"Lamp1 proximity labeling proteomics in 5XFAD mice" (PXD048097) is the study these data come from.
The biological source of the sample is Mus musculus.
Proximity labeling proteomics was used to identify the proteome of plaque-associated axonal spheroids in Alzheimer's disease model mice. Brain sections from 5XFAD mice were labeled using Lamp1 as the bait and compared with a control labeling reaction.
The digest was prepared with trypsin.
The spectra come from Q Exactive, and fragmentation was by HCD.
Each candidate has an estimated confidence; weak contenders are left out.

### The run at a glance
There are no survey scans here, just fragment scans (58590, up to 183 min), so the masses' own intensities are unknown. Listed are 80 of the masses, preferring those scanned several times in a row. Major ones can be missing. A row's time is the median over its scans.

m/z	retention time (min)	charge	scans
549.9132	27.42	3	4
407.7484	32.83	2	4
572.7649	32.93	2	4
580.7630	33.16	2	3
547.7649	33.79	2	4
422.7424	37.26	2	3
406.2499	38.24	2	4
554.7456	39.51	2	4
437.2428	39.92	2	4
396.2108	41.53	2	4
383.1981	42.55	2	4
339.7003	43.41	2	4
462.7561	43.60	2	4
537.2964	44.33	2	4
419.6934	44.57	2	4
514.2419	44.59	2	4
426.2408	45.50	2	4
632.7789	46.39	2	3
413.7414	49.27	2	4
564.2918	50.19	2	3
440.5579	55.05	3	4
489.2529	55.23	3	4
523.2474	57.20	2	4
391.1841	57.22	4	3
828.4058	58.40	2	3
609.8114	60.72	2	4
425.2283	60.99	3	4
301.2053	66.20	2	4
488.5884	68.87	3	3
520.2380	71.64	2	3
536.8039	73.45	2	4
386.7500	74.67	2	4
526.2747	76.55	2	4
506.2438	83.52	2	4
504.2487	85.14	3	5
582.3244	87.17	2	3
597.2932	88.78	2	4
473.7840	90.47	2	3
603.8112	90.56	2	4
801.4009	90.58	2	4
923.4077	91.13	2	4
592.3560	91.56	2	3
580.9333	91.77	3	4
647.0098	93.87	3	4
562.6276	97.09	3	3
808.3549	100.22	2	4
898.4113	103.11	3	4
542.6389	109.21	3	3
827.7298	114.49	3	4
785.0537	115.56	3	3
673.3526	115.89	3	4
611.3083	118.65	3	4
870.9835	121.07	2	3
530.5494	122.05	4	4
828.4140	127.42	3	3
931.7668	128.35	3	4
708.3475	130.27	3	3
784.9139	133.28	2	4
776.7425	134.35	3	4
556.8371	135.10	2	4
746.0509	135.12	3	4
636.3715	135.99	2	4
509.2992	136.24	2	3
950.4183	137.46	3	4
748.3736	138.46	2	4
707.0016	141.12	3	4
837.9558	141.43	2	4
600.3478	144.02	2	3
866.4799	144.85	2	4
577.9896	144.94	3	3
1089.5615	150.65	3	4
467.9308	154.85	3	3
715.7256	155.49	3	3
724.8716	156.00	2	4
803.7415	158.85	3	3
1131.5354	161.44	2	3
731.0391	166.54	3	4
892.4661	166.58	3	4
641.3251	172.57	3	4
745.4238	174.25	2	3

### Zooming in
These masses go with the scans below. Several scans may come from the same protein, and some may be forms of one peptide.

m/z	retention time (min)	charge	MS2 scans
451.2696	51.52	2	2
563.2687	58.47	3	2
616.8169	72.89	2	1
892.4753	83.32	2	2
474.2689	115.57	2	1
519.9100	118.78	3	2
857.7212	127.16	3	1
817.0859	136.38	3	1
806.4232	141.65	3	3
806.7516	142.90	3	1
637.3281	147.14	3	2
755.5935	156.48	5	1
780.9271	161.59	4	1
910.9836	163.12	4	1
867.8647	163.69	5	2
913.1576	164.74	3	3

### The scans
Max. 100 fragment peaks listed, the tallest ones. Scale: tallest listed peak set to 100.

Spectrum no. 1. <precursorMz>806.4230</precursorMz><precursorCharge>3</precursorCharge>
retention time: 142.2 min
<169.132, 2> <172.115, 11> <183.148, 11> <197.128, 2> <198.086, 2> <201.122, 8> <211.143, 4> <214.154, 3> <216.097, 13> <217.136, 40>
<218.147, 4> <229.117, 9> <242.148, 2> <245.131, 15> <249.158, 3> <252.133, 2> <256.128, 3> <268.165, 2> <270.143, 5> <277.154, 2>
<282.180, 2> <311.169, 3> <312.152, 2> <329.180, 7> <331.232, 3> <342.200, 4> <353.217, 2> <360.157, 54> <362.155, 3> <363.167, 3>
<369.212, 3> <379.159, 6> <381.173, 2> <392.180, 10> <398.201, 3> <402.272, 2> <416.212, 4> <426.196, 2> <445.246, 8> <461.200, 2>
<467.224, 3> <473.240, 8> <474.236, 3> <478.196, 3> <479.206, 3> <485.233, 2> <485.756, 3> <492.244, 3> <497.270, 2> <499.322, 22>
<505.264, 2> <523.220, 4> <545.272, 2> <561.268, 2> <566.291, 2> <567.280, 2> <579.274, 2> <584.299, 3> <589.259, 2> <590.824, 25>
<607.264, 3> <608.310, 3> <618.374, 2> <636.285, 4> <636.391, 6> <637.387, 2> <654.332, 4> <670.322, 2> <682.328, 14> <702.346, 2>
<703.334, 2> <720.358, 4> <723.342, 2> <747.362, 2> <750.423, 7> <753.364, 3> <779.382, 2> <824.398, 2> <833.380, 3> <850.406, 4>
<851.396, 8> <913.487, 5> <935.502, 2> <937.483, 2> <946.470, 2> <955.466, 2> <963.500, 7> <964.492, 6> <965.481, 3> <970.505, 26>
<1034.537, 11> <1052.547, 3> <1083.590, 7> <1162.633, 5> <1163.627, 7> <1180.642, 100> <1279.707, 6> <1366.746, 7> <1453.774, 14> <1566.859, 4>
Proposed peptide: MLDLYSQISSVPIGYNHPALAK
Est. probability: 0.99
Fragment ions:
y_2+	218.147
y_3+	331.232
y_4+	402.272
y_5+	499.322
y_7+	750.423
y_8+	913.487
y_9+	970.505
y_9++	485.756
y_10+	1083.590
y_11+	1180.642
y_11++	590.824
y_12+	1279.707
y_13+	1366.746
y_14+	1453.774
y_15+	1566.859
b_2+	245.131
b_3+	360.157
b_4+	473.240
b_6+	723.342
b_7+	851.396
y_2-NH3+	201.122
y_11-NH3+	1163.627
b_7-H2O+	833.380
b_8-H2O+	946.470
a_2+	217.136
a_4+	445.246
int. VP-CO	169.132
int. PI-CO	183.148
int. VP	197.128
int. SQ-H2O	198.086
int. PI	211.143
int. QI-CO	214.154
int. SQ	216.097
int. LD	229.117
int. QI	242.148
int. LY-CO	249.158
int. PIG	268.165
int. LY	277.154
int. PAL	282.180
int. SQI-H2O	311.169
int. SQI	329.180
int. LDL	342.200
int. PALA	353.217
int. YSQ	379.159
int. DLY	392.180
int. SQIS	416.212
int. LYSQ	492.244
int. LDLY	505.264
int. PIGYN	545.272
int. PIGYNH	682.328

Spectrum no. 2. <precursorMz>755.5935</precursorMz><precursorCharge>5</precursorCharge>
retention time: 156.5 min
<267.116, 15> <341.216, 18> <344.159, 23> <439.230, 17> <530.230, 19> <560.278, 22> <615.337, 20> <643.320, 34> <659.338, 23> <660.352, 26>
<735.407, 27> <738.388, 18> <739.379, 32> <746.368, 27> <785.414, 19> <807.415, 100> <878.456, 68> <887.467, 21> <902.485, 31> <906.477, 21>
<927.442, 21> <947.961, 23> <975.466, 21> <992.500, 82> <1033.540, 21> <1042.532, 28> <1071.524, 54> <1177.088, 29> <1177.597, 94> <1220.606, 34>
Proposed peptide: LVQFQAPHLEEPHLGLESGVGGGVVDLNAFDSTLPK isolated at M+3
Est. probability: 0.55
Next best: LVQFQ[Deamidated]APHLEEPHLGLESGVGGGVVDLNAFDSTLPK isolated at M+2 - 0.05; none of these - 0.40
The extra dalton could be deamidation or an isotope peak.
Fragment ions (best match):
y_6+	660.352
y_7+	807.415
y_8+	878.456
y_9+	992.500
y_11+	1220.606
y_14++	738.388
b_3+	341.216
b_23++	1177.088
y_6-NH3+	643.320
y_9-NH3+	975.466
b_23++ isotope	1177.597

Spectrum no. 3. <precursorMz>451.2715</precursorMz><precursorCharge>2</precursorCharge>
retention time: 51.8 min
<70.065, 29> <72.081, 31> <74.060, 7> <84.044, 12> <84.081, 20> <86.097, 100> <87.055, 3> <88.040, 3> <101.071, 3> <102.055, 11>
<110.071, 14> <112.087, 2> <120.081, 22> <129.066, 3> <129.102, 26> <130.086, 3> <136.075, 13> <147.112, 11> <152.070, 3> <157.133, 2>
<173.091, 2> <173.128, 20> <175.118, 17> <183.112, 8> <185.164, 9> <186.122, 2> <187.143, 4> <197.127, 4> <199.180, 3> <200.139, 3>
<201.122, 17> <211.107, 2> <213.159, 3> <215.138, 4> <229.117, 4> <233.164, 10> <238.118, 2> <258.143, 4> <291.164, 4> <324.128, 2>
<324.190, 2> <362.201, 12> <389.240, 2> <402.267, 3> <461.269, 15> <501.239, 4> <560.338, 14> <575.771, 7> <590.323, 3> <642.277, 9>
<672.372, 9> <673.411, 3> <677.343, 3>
Proposed peptide: EVIVVASGK
Est. probability: 0.99
Fragment ions:
y_1+	147.112
y_3+	291.164
y_4+	362.201
y_5+	461.269
y_6+	560.338
b_2+	229.117
y_1-H2O+	129.102
y_1-NH3+	130.086
y_2-H2O+	186.122
y_4-NH3++	173.091
b_2-H2O+	211.107
b_3-H2O+	324.190
a_1+	102.055
a_2+	201.122
int. VI-CO	185.164
int. VI	213.159
int. VAS	258.143
V immonium	72.081
E-H2O immonium	84.044
K-NH3 immonium	84.081
L/I immonium	86.097

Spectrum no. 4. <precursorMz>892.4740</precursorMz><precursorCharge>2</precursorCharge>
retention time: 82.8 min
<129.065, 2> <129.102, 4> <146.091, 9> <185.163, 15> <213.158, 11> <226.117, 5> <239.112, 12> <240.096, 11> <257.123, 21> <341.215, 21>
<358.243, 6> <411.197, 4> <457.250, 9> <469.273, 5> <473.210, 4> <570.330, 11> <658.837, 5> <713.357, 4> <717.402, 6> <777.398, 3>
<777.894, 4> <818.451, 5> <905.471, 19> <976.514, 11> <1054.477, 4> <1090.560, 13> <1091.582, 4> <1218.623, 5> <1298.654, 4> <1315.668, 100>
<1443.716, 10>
Proposed peptide: LVQQPQNASTFINRPA
Est. probability: 0.99
Fragment ions:
y_4+	457.250
y_5+	570.330
y_6+	717.402
y_7+	818.451
y_8+	905.471
y_9+	976.514
y_10+	1090.560
y_11+	1218.623
y_12+	1315.668
y_13+	1443.716
b_2+	213.158
b_3+	341.215
b_4+	469.273
y_12-NH3+	1298.654
y_13-H2O++	713.357
y_14-H2O++	777.398
y_14-NH3++	777.894
a_2+	185.163
int. QP	226.117
int. QQ	257.123
int. PQNA	411.197

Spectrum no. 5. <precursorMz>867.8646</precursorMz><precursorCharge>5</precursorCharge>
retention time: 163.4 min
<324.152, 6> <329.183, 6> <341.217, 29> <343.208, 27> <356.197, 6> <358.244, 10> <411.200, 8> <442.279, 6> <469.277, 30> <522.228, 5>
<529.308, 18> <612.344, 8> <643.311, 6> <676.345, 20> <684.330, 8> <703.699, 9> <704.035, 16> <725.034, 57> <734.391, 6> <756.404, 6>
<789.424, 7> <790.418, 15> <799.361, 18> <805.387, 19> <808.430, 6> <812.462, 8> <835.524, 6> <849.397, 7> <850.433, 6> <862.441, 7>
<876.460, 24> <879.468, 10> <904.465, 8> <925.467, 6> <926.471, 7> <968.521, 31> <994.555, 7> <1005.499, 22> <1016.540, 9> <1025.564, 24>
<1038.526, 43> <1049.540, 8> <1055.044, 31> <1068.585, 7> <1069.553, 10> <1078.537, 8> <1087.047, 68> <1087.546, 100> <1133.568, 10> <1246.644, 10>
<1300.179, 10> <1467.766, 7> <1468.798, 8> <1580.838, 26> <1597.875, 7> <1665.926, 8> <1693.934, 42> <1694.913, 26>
Proposed peptide: LVQQPQNASTFINRPALGILPPENFVDKLQESLM[Oxidation]SVAPR isolated at M+1
Est. probability: 0.95
Next best: LVQQPQNASTFIN[Deamidated]RPALGILPPENFVDKLQESLM[Oxidation]SVAPR - 0.05
The extra dalton could be deamidation or an isotope peak.
Fragment ions (best match):
y_3+	343.208
y_4+	442.279
y_5+	529.308
y_6+	676.345
y_7+	789.424
y_8+	876.460
y_9+	1005.499
y_10+	1133.568
y_11+	1246.644
y_16++	925.467
y_18++	1038.526
y_19++	1087.047
y_19+++	725.034
b_3+	341.217
b_4+	469.277
b_7+	808.430
b_8+	879.468
b_15+	1694.913
b_18++	968.521
b_24++	1300.179
y_6-CH4SO+	612.344
y_8-CH4SO+	812.462
y_19-CH4SO++	1055.044
y_19-NH3++	1078.537
b_7-H2O+	790.418
b_8-NH3+	862.441
b_10-H2O+	1049.540
b_14-NH3+	1580.838
b_19-NH3++	1016.540
int. PPE	324.152
int. PQNA	411.200
int. PPENFV	684.330
y_19++ isotope	1087.546

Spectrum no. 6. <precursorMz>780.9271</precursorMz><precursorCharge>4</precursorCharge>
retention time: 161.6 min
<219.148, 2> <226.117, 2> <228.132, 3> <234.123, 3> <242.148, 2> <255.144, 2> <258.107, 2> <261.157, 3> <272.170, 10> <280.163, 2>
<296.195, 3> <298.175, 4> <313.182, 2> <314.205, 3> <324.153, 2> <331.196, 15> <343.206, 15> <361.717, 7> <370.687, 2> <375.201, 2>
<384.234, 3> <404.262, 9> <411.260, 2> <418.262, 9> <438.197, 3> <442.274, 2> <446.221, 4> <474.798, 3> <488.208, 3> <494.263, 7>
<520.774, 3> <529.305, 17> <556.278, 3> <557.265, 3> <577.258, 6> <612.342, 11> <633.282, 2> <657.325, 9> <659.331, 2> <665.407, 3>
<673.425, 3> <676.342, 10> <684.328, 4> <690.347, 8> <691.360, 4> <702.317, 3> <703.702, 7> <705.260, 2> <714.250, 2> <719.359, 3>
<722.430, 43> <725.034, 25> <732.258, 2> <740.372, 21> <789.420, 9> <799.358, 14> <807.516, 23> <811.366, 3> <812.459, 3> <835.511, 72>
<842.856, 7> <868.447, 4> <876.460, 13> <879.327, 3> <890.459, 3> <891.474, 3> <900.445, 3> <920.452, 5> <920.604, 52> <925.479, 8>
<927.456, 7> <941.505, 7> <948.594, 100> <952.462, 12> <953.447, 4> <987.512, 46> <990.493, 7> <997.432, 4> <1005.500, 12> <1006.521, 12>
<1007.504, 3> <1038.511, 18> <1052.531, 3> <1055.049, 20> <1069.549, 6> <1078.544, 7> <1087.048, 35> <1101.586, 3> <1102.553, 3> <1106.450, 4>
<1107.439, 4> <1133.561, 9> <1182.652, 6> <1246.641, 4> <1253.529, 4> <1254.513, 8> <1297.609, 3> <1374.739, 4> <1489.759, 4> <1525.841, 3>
Proposed peptide: INRPALGILPPENFVDKLQESLM[Oxidation]SVAPR
Est. probability: 0.99
Fragment ions:
y_2+	272.170
y_3+	343.206
y_4+	442.274
y_5+	529.305
y_6+	676.342
y_7+	789.420
y_8+	876.460
y_9+	1005.500
y_10+	1133.561
y_11+	1246.641
y_12+	1374.739
y_13+	1489.759
y_15++	868.447
y_16++	925.479
y_18++	1038.511
y_19++	1087.048
y_19+++	725.034
b_2+	228.132
b_3+	384.234
b_6+	665.407
b_7+	722.430
b_7++	361.717
b_8+	835.511
b_8++	418.262
b_9+	948.594
b_9++	474.798
y_2-NH3+	255.144
y_6-CH4SO+	612.342
y_8-CH4SO+	812.459
y_9-CH4SO+	941.505
y_18-CH4SO++	1006.521
y_19-CH4SO++	1055.049
y_19-NH3++	1078.544
a_8+	807.516
a_9+	920.604
int. LQ	242.148
int. QE	258.107
int. PPE	324.153
int. PPEN	438.197
int. PENF	488.208
int. PPENFV	684.328

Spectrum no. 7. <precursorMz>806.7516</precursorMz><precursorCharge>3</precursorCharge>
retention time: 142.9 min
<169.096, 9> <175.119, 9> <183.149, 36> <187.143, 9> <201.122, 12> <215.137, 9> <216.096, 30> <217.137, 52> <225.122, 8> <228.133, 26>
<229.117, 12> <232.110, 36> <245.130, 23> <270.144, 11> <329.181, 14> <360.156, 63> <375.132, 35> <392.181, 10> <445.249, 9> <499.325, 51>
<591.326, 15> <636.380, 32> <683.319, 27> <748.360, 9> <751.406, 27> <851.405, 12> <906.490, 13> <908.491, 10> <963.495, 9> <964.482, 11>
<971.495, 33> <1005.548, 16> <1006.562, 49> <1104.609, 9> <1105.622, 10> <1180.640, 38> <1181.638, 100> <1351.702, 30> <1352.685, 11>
Relative to scan 1, the neutral mass is about 0.99 Da heavier. Shared peaks include scan 1's b_2+, b_3+, b_7+ and y_5+. Shifted by that mass, divided by the ion's charge: scan 1's y_7+ to 751.406, y_9+ to 971.495, y_11+ to 1181.638, y_11++ to 591.326.
Proposed peptide: MLDLYSQISSVPIGYN[Deamidated]HPALAK
Est. probability: 0.90
Fragment ions:
y_5+	499.325
y_6+	636.380
y_7+	751.406
y_9+	971.495
y_11+	1181.638
y_11++	591.326
b_2+	245.130
b_3+	360.156
b_7+	851.405
b_8+	964.482
y_2-NH3+	201.122
a_2+	217.137
int. PA	169.096
int. SQ	216.096
int. LD	229.117
int. SQI	329.181
int. DLY	392.181
int. PIGYN[Deamidated]H	683.319

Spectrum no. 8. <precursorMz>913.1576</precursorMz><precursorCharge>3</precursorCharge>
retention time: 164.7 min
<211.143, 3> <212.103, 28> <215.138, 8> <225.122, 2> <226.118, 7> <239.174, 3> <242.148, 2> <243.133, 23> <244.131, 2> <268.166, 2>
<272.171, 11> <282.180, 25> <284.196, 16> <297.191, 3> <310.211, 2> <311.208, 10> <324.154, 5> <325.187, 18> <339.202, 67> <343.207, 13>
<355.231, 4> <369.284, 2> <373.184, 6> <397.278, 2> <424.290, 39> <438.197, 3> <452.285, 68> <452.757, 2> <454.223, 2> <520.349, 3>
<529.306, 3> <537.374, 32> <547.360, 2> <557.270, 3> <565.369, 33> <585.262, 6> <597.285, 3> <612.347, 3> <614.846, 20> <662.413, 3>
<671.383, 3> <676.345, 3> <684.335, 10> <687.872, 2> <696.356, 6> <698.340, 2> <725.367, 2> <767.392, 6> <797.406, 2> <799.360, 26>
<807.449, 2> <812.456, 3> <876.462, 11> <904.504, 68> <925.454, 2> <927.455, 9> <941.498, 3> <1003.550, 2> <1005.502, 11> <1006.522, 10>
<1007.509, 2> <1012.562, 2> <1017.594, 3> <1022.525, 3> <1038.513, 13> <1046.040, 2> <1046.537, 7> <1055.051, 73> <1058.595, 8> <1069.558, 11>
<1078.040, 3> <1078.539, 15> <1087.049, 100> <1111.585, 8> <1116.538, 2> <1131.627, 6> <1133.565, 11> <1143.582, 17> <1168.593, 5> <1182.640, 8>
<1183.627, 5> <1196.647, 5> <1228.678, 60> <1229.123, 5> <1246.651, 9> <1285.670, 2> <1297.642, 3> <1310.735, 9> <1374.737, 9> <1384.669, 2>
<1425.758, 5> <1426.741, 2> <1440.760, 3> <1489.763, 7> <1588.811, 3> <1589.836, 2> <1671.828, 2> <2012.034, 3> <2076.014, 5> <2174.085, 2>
Relative to scan 6, this peptide measures about 383.23 Da lighter. The peaks in common include that scan's y_8+, y_9+, y_10+, y_11+, y_12+, y_13+, y_18++ and y_19++. Moved by the same mass: scan 6's b_6+ to 282.180 (b_3+ here), b_7+ to 339.202 (b_4+ here), b_8+ to 452.285 (b_5+ here), b_9+ to 565.369 (b_6+ here).
Proposed peptide: PALGILPPENFVDKLQESLM[Oxidation]SVAPR
Est. probability: 0.99
Fragment ions:
y_2+	272.171
y_3+	343.207
y_5+	529.306
y_6+	676.345
y_8+	876.462
y_9+	1005.502
y_10+	1133.565
y_11+	1246.651
y_12+	1374.737
y_12++	687.872
y_13+	1489.763
y_14+	1588.811
y_18+	2076.014
y_18++	1038.513
y_19++	1087.049
y_20++	1143.582
b_3+	282.180
b_4+	339.202
b_5+	452.285
b_6+	565.369
b_7+	662.413
y_6-CH4SO+	612.347
y_8-CH4SO+	812.456
y_9-CH4SO+	941.498
y_10-CH4SO+	1069.558
y_10-NH3+	1116.538
y_11-CH4SO+	1182.640
y_12-CH4SO+	1310.735
y_13-CH4SO+	1425.758
y_18-CH4SO+	2012.034
y_18-CH4SO++	1006.522
y_19-CH4SO++	1055.051
y_19-H2O++	1078.040
y_19-NH3++	1078.539
y_20-CH4SO++	1111.585
b_6-H2O+	547.360
b_11-H2O+	1131.627
a_4+	311.208
a_5+	424.290
a_6+	537.374
int. LP	211.143
int. LQ	242.148
int. DK	244.131
int. VAP	268.166
int. LGI	284.196
int. PPE	324.154
int. ALGI	355.231
int. LGIL	397.278
int. PPEN	438.197
int. PPENF	585.262
int. PPENFV	684.335

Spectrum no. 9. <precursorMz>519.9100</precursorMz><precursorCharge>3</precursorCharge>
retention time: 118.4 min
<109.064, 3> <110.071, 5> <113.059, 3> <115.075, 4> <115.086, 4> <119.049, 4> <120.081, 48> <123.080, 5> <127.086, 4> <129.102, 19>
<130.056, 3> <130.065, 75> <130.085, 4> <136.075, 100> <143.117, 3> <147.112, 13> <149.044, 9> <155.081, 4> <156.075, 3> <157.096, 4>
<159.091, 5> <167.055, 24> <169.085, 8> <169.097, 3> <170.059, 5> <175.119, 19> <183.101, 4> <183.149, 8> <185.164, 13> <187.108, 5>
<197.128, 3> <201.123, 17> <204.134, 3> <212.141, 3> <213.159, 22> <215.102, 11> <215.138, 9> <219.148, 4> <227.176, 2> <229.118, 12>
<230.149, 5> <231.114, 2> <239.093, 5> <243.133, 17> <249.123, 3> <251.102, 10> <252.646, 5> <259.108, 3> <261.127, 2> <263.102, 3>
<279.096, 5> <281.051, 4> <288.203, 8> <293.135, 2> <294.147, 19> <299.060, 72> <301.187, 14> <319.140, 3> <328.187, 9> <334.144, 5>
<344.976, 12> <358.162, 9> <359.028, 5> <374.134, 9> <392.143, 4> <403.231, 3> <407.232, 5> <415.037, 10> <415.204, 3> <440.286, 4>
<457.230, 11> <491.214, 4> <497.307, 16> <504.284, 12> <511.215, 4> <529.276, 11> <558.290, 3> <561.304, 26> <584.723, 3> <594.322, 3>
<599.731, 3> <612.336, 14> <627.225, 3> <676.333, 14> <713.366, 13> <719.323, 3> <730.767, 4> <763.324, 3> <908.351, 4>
Proposed peptide: VDIEFDYDGPLM[Oxidation]K
Est. probability: 0.99
Fragment ions:
y_1+	147.112
y_2+	294.147
y_3+	407.232
y_4+	504.284
y_4++	252.646
y_5+	561.304
y_6+	676.333
b_2+	215.102
b_3+	328.187
b_4+	457.230
b_6+	719.323
y_1-H2O+	129.102
y_1-NH3+	130.085
y_2-CH4SO+	230.149
y_4-CH4SO+	440.286
y_5-CH4SO+	497.307
y_6-CH4SO+	612.336
a_2+	187.108
int. DIE	358.162
int. EFD-H2O	374.134
int. EFD	392.143
int. GPLM[Oxidation]	415.204
F immonium	120.081
Y immonium	136.075

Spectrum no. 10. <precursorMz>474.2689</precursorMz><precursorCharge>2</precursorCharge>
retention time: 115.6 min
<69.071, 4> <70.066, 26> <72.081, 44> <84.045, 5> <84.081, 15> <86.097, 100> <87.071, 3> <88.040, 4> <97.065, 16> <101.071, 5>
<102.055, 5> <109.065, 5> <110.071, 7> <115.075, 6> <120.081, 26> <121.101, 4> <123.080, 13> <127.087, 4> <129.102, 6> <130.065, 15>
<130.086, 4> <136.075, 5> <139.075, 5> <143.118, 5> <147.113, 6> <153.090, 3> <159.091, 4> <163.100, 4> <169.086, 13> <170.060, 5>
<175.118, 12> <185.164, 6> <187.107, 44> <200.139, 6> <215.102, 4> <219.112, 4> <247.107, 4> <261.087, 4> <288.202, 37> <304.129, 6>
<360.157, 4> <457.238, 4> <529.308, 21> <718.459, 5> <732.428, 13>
Proposed peptide: none found

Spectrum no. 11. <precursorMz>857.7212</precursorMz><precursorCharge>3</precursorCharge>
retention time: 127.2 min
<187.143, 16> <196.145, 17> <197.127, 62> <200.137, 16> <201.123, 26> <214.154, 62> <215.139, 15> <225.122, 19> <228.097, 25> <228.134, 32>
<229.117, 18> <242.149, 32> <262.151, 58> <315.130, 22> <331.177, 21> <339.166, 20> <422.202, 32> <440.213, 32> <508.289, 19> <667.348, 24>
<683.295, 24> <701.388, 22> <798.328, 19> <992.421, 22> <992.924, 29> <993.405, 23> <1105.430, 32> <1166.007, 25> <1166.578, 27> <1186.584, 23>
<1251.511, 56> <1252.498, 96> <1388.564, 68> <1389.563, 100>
Proposed peptide: QLNTIQNAEAVHFFC[Carbamidomethyl]N[Deamidated]YEESR
Est. probability: 0.90
Fragment ions:
y_2+	262.151
y_5+	683.295
y_6+	798.328
y_8+	1105.430
y_9+	1252.498
y_10+	1389.563
b_2+	242.149
y_16-H2O++	992.421
y_16-NH3++	992.924
b_2-NH3+	225.122
b_3-NH3+	339.166
b_4-NH3+	440.213
a_2+	214.154
int. TI-CO	187.143
int. TI-H2O	197.127
int. TI	215.139
int. LN	228.134
int. NAE	315.130

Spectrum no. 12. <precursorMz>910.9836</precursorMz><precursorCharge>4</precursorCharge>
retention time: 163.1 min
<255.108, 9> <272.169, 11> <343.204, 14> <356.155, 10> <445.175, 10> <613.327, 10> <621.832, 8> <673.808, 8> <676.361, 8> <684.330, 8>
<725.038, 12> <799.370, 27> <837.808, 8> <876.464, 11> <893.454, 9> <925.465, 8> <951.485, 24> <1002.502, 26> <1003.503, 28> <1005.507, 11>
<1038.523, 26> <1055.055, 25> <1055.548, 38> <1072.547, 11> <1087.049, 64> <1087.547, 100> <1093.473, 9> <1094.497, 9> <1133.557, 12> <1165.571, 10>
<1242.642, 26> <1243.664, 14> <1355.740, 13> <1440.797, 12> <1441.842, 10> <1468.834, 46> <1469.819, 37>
Compared with scan 6, this peptide measures about 520.23 Da heavier. The peaks in common include scan 6's y_3+, y_8+, y_9+, y_10+, y_16++, y_18++, y_19++ and y_19+++. Moved by the same mass, divided by the ion's charge: that scan's b_7+ to 1242.642 (b_12+ here), b_7++ to 621.832 (b_12++ here), b_8+ to 1355.740 (b_13+ here), b_9+ to 1468.834 (b_14+ here).
Proposed peptide: NASTFINRPALGILPPENFVDKLQESLM[Oxidation]SVAPR
Est. probability: 0.90
Fragment ions:
y_2+	272.169
y_3+	343.204
y_8+	876.464
y_9+	1005.507
y_10+	1133.557
y_16++	925.465
y_18++	1038.523
y_19++	1087.049
y_19+++	725.038
b_10+	1072.547
b_12+	1242.642
b_12++	621.832
b_13+	1355.740
b_14+	1468.834
b_26+++	951.485
y_19-CH4SO++	1055.055
b_3-H2O+	255.108
b_4-H2O+	356.155
b_12-NH3++	613.327
int. PPENFV	684.330
y_19-CH4SO++ isotope	1055.548
y_19++ isotope	1087.547

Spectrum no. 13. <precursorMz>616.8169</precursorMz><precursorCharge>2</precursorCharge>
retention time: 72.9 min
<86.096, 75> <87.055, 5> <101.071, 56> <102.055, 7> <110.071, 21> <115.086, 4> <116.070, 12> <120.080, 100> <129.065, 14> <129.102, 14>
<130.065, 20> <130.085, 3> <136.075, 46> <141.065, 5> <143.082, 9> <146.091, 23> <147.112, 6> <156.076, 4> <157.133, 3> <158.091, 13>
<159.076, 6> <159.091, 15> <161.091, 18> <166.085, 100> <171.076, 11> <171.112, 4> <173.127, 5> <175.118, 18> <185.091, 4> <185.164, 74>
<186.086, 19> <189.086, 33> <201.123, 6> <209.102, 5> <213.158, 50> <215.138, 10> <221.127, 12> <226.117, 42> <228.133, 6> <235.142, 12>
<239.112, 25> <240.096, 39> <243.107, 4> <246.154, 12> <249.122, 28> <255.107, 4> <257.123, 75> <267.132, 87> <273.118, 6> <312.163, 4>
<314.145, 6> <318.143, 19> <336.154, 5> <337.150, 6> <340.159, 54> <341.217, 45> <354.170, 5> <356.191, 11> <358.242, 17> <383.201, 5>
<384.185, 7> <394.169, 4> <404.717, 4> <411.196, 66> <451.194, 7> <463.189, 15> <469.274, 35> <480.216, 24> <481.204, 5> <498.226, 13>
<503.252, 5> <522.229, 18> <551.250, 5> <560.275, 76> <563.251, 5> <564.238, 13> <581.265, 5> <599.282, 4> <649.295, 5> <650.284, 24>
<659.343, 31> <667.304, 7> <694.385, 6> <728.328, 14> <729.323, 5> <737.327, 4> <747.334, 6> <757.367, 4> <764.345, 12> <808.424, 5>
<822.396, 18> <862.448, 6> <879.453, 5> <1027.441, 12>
Relative to scan 4, this peptide measures about 551.31 Da lighter. Shared peaks include that scan's b_2+, b_3+ and b_4+. Shifted by that mass: scan 4's y_6+ to 166.085 (y_1+ here), y_7+ to 267.132 (y_2+ here), y_11+ to 667.304 (y_6+ here), y_12+ to 764.345 (y_7+ here).
Proposed peptide: LVQQPQNASTF
Est. probability: 0.99
Fragment ions:
y_1+	166.085
y_2+	267.132
y_6+	667.304
y_7+	764.345
b_2+	213.158
b_3+	341.217
b_4+	469.274
b_6+	694.385
b_7+	808.424
b_8+	879.453
y_2-H2O+	249.122
y_3-H2O+	336.154
y_6-H2O+	649.295
y_7-NH3+	747.334
a_2+	185.164
int. NAS-H2O	255.107
int. NAS	273.118
int. QNA	314.145
int. PQN	340.159
int. VQQ	356.191
int. PQNA	411.196
int. PQNAS	498.226
L/I immonium	86.096
N immonium	87.055
Q immonium	101.071
F immonium	120.080

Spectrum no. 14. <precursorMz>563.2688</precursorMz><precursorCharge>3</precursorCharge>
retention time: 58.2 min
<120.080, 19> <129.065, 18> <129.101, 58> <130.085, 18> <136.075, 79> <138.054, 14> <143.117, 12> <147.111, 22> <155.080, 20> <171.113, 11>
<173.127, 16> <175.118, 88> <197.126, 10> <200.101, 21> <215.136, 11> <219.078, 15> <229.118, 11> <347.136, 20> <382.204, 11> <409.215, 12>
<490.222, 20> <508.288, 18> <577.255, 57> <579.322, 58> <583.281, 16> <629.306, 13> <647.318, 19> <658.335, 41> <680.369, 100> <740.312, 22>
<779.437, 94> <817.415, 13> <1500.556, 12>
Proposed peptide: no peptide assigned

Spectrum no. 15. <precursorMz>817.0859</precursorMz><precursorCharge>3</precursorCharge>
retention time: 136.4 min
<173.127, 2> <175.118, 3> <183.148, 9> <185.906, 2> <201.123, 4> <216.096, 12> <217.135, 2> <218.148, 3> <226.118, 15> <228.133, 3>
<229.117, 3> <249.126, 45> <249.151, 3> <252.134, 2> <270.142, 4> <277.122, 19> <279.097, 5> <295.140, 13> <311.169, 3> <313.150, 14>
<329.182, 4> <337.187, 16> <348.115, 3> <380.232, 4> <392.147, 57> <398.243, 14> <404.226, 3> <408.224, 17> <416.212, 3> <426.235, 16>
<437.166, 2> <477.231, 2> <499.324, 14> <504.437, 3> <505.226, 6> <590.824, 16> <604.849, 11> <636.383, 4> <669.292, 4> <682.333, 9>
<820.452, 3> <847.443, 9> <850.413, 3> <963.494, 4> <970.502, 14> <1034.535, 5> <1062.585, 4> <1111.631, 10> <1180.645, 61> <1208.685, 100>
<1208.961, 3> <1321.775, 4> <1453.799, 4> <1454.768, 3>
Proposed peptide: M[Dioxidation]LDLYSQISSVPIGYNHPALAK
Est. probability: 0.40
Next best: none of these - 0.60
Fragment ions:
y_2+	218.148
y_5+	499.324
y_6+	636.383
y_9+	970.502
y_11+	1180.645
y_11++	590.824
y_14+	1453.799
b_2+	277.122
b_3+	392.147
b_4+	505.226
y_2-NH3+	201.123
a_2+	249.126
int. SQ	216.096
int. LD	229.117
int. SQI-H2O	311.169
int. SQI	329.182
int. SQIS	416.212
int. PIGYNH	682.333

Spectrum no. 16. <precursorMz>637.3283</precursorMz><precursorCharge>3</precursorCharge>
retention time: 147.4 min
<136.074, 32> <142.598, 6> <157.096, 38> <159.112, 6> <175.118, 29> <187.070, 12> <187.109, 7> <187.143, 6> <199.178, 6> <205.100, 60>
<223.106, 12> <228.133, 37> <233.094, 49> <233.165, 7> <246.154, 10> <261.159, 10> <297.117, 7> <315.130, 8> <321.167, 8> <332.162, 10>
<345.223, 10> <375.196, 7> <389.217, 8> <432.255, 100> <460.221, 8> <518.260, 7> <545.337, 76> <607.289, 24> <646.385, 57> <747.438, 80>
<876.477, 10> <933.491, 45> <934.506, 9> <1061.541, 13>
Proposed peptide: TMVQFLEQGETTLSVAR
Est. probability: 0.99
Fragment ions:
y_1+	175.118
y_2+	246.154
y_3+	345.223
y_4+	432.255
y_5+	545.337
y_6+	646.385
y_7+	747.438
y_8+	876.477
y_9+	933.491
y_10+	1061.541
b_2+	233.094
b_3+	332.162
b_4+	460.221
b_5+	607.289
a_2+	205.100
int. SV-CO	159.112
int. GE	187.070
int. SV	187.109
int. VQ	228.133
int. FL-CO	233.165
int. FL	261.159
int. EQG-H2O	297.117
int. EQG	315.130
int. QFL	389.217
int. QFLE	518.260

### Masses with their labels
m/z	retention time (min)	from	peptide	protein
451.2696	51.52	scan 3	EVIVVASGK	Nubpl
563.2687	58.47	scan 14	no label	-
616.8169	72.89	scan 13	LVQQPQNASTF	Abat
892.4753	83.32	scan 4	LVQQPQNASTFINRPA	Abat
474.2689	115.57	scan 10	no label	-
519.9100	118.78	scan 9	VDIEFDYDGPLM[Oxidation]K	Abat
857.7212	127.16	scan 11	QLNTIQNAEAVHFFC[Carbamidomethyl]N[Deamidated]YEESR	Abat
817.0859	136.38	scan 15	M[Dioxidation]LDLYSQISSVPIGYNHPALAK (only a guess)	Abat, if the peptide is right
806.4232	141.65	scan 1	MLDLYSQISSVPIGYNHPALAK	Abat
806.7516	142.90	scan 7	MLDLYSQISSVPIGYN[Deamidated]HPALAK	Abat
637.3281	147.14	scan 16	TMVQFLEQGETTLSVAR	Fahd2a
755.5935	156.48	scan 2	LVQFQAPHLEEPHLGLESGVGGGVVDLNAFDSTLPK isolated at M+3 (uncertain)	Fahd2a, if the peptide is right
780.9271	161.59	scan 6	INRPALGILPPENFVDKLQESLM[Oxidation]SVAPR	Abat
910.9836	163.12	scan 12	NASTFINRPALGILPPENFVDKLQESLM[Oxidation]SVAPR	Abat
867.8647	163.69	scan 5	LVQQPQNASTFINRPALGILPPENFVDKLQESLM[Oxidation]SVAPR isolated at M+1	Abat
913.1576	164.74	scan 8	PALGILPPENFVDKLQESLM[Oxidation]SVAPR	Abat

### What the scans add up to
- Scans 1, 4, 5, 6, 7, 8, 9, 11, 12 and 13: 9 peptides of 4-aminobutyrate aminotransferase, mitochondrial (Abat, P61922). These scans cover residues 35-47, 61-81 and 93-153 of its 500 residues. Scan 15 may belong here too.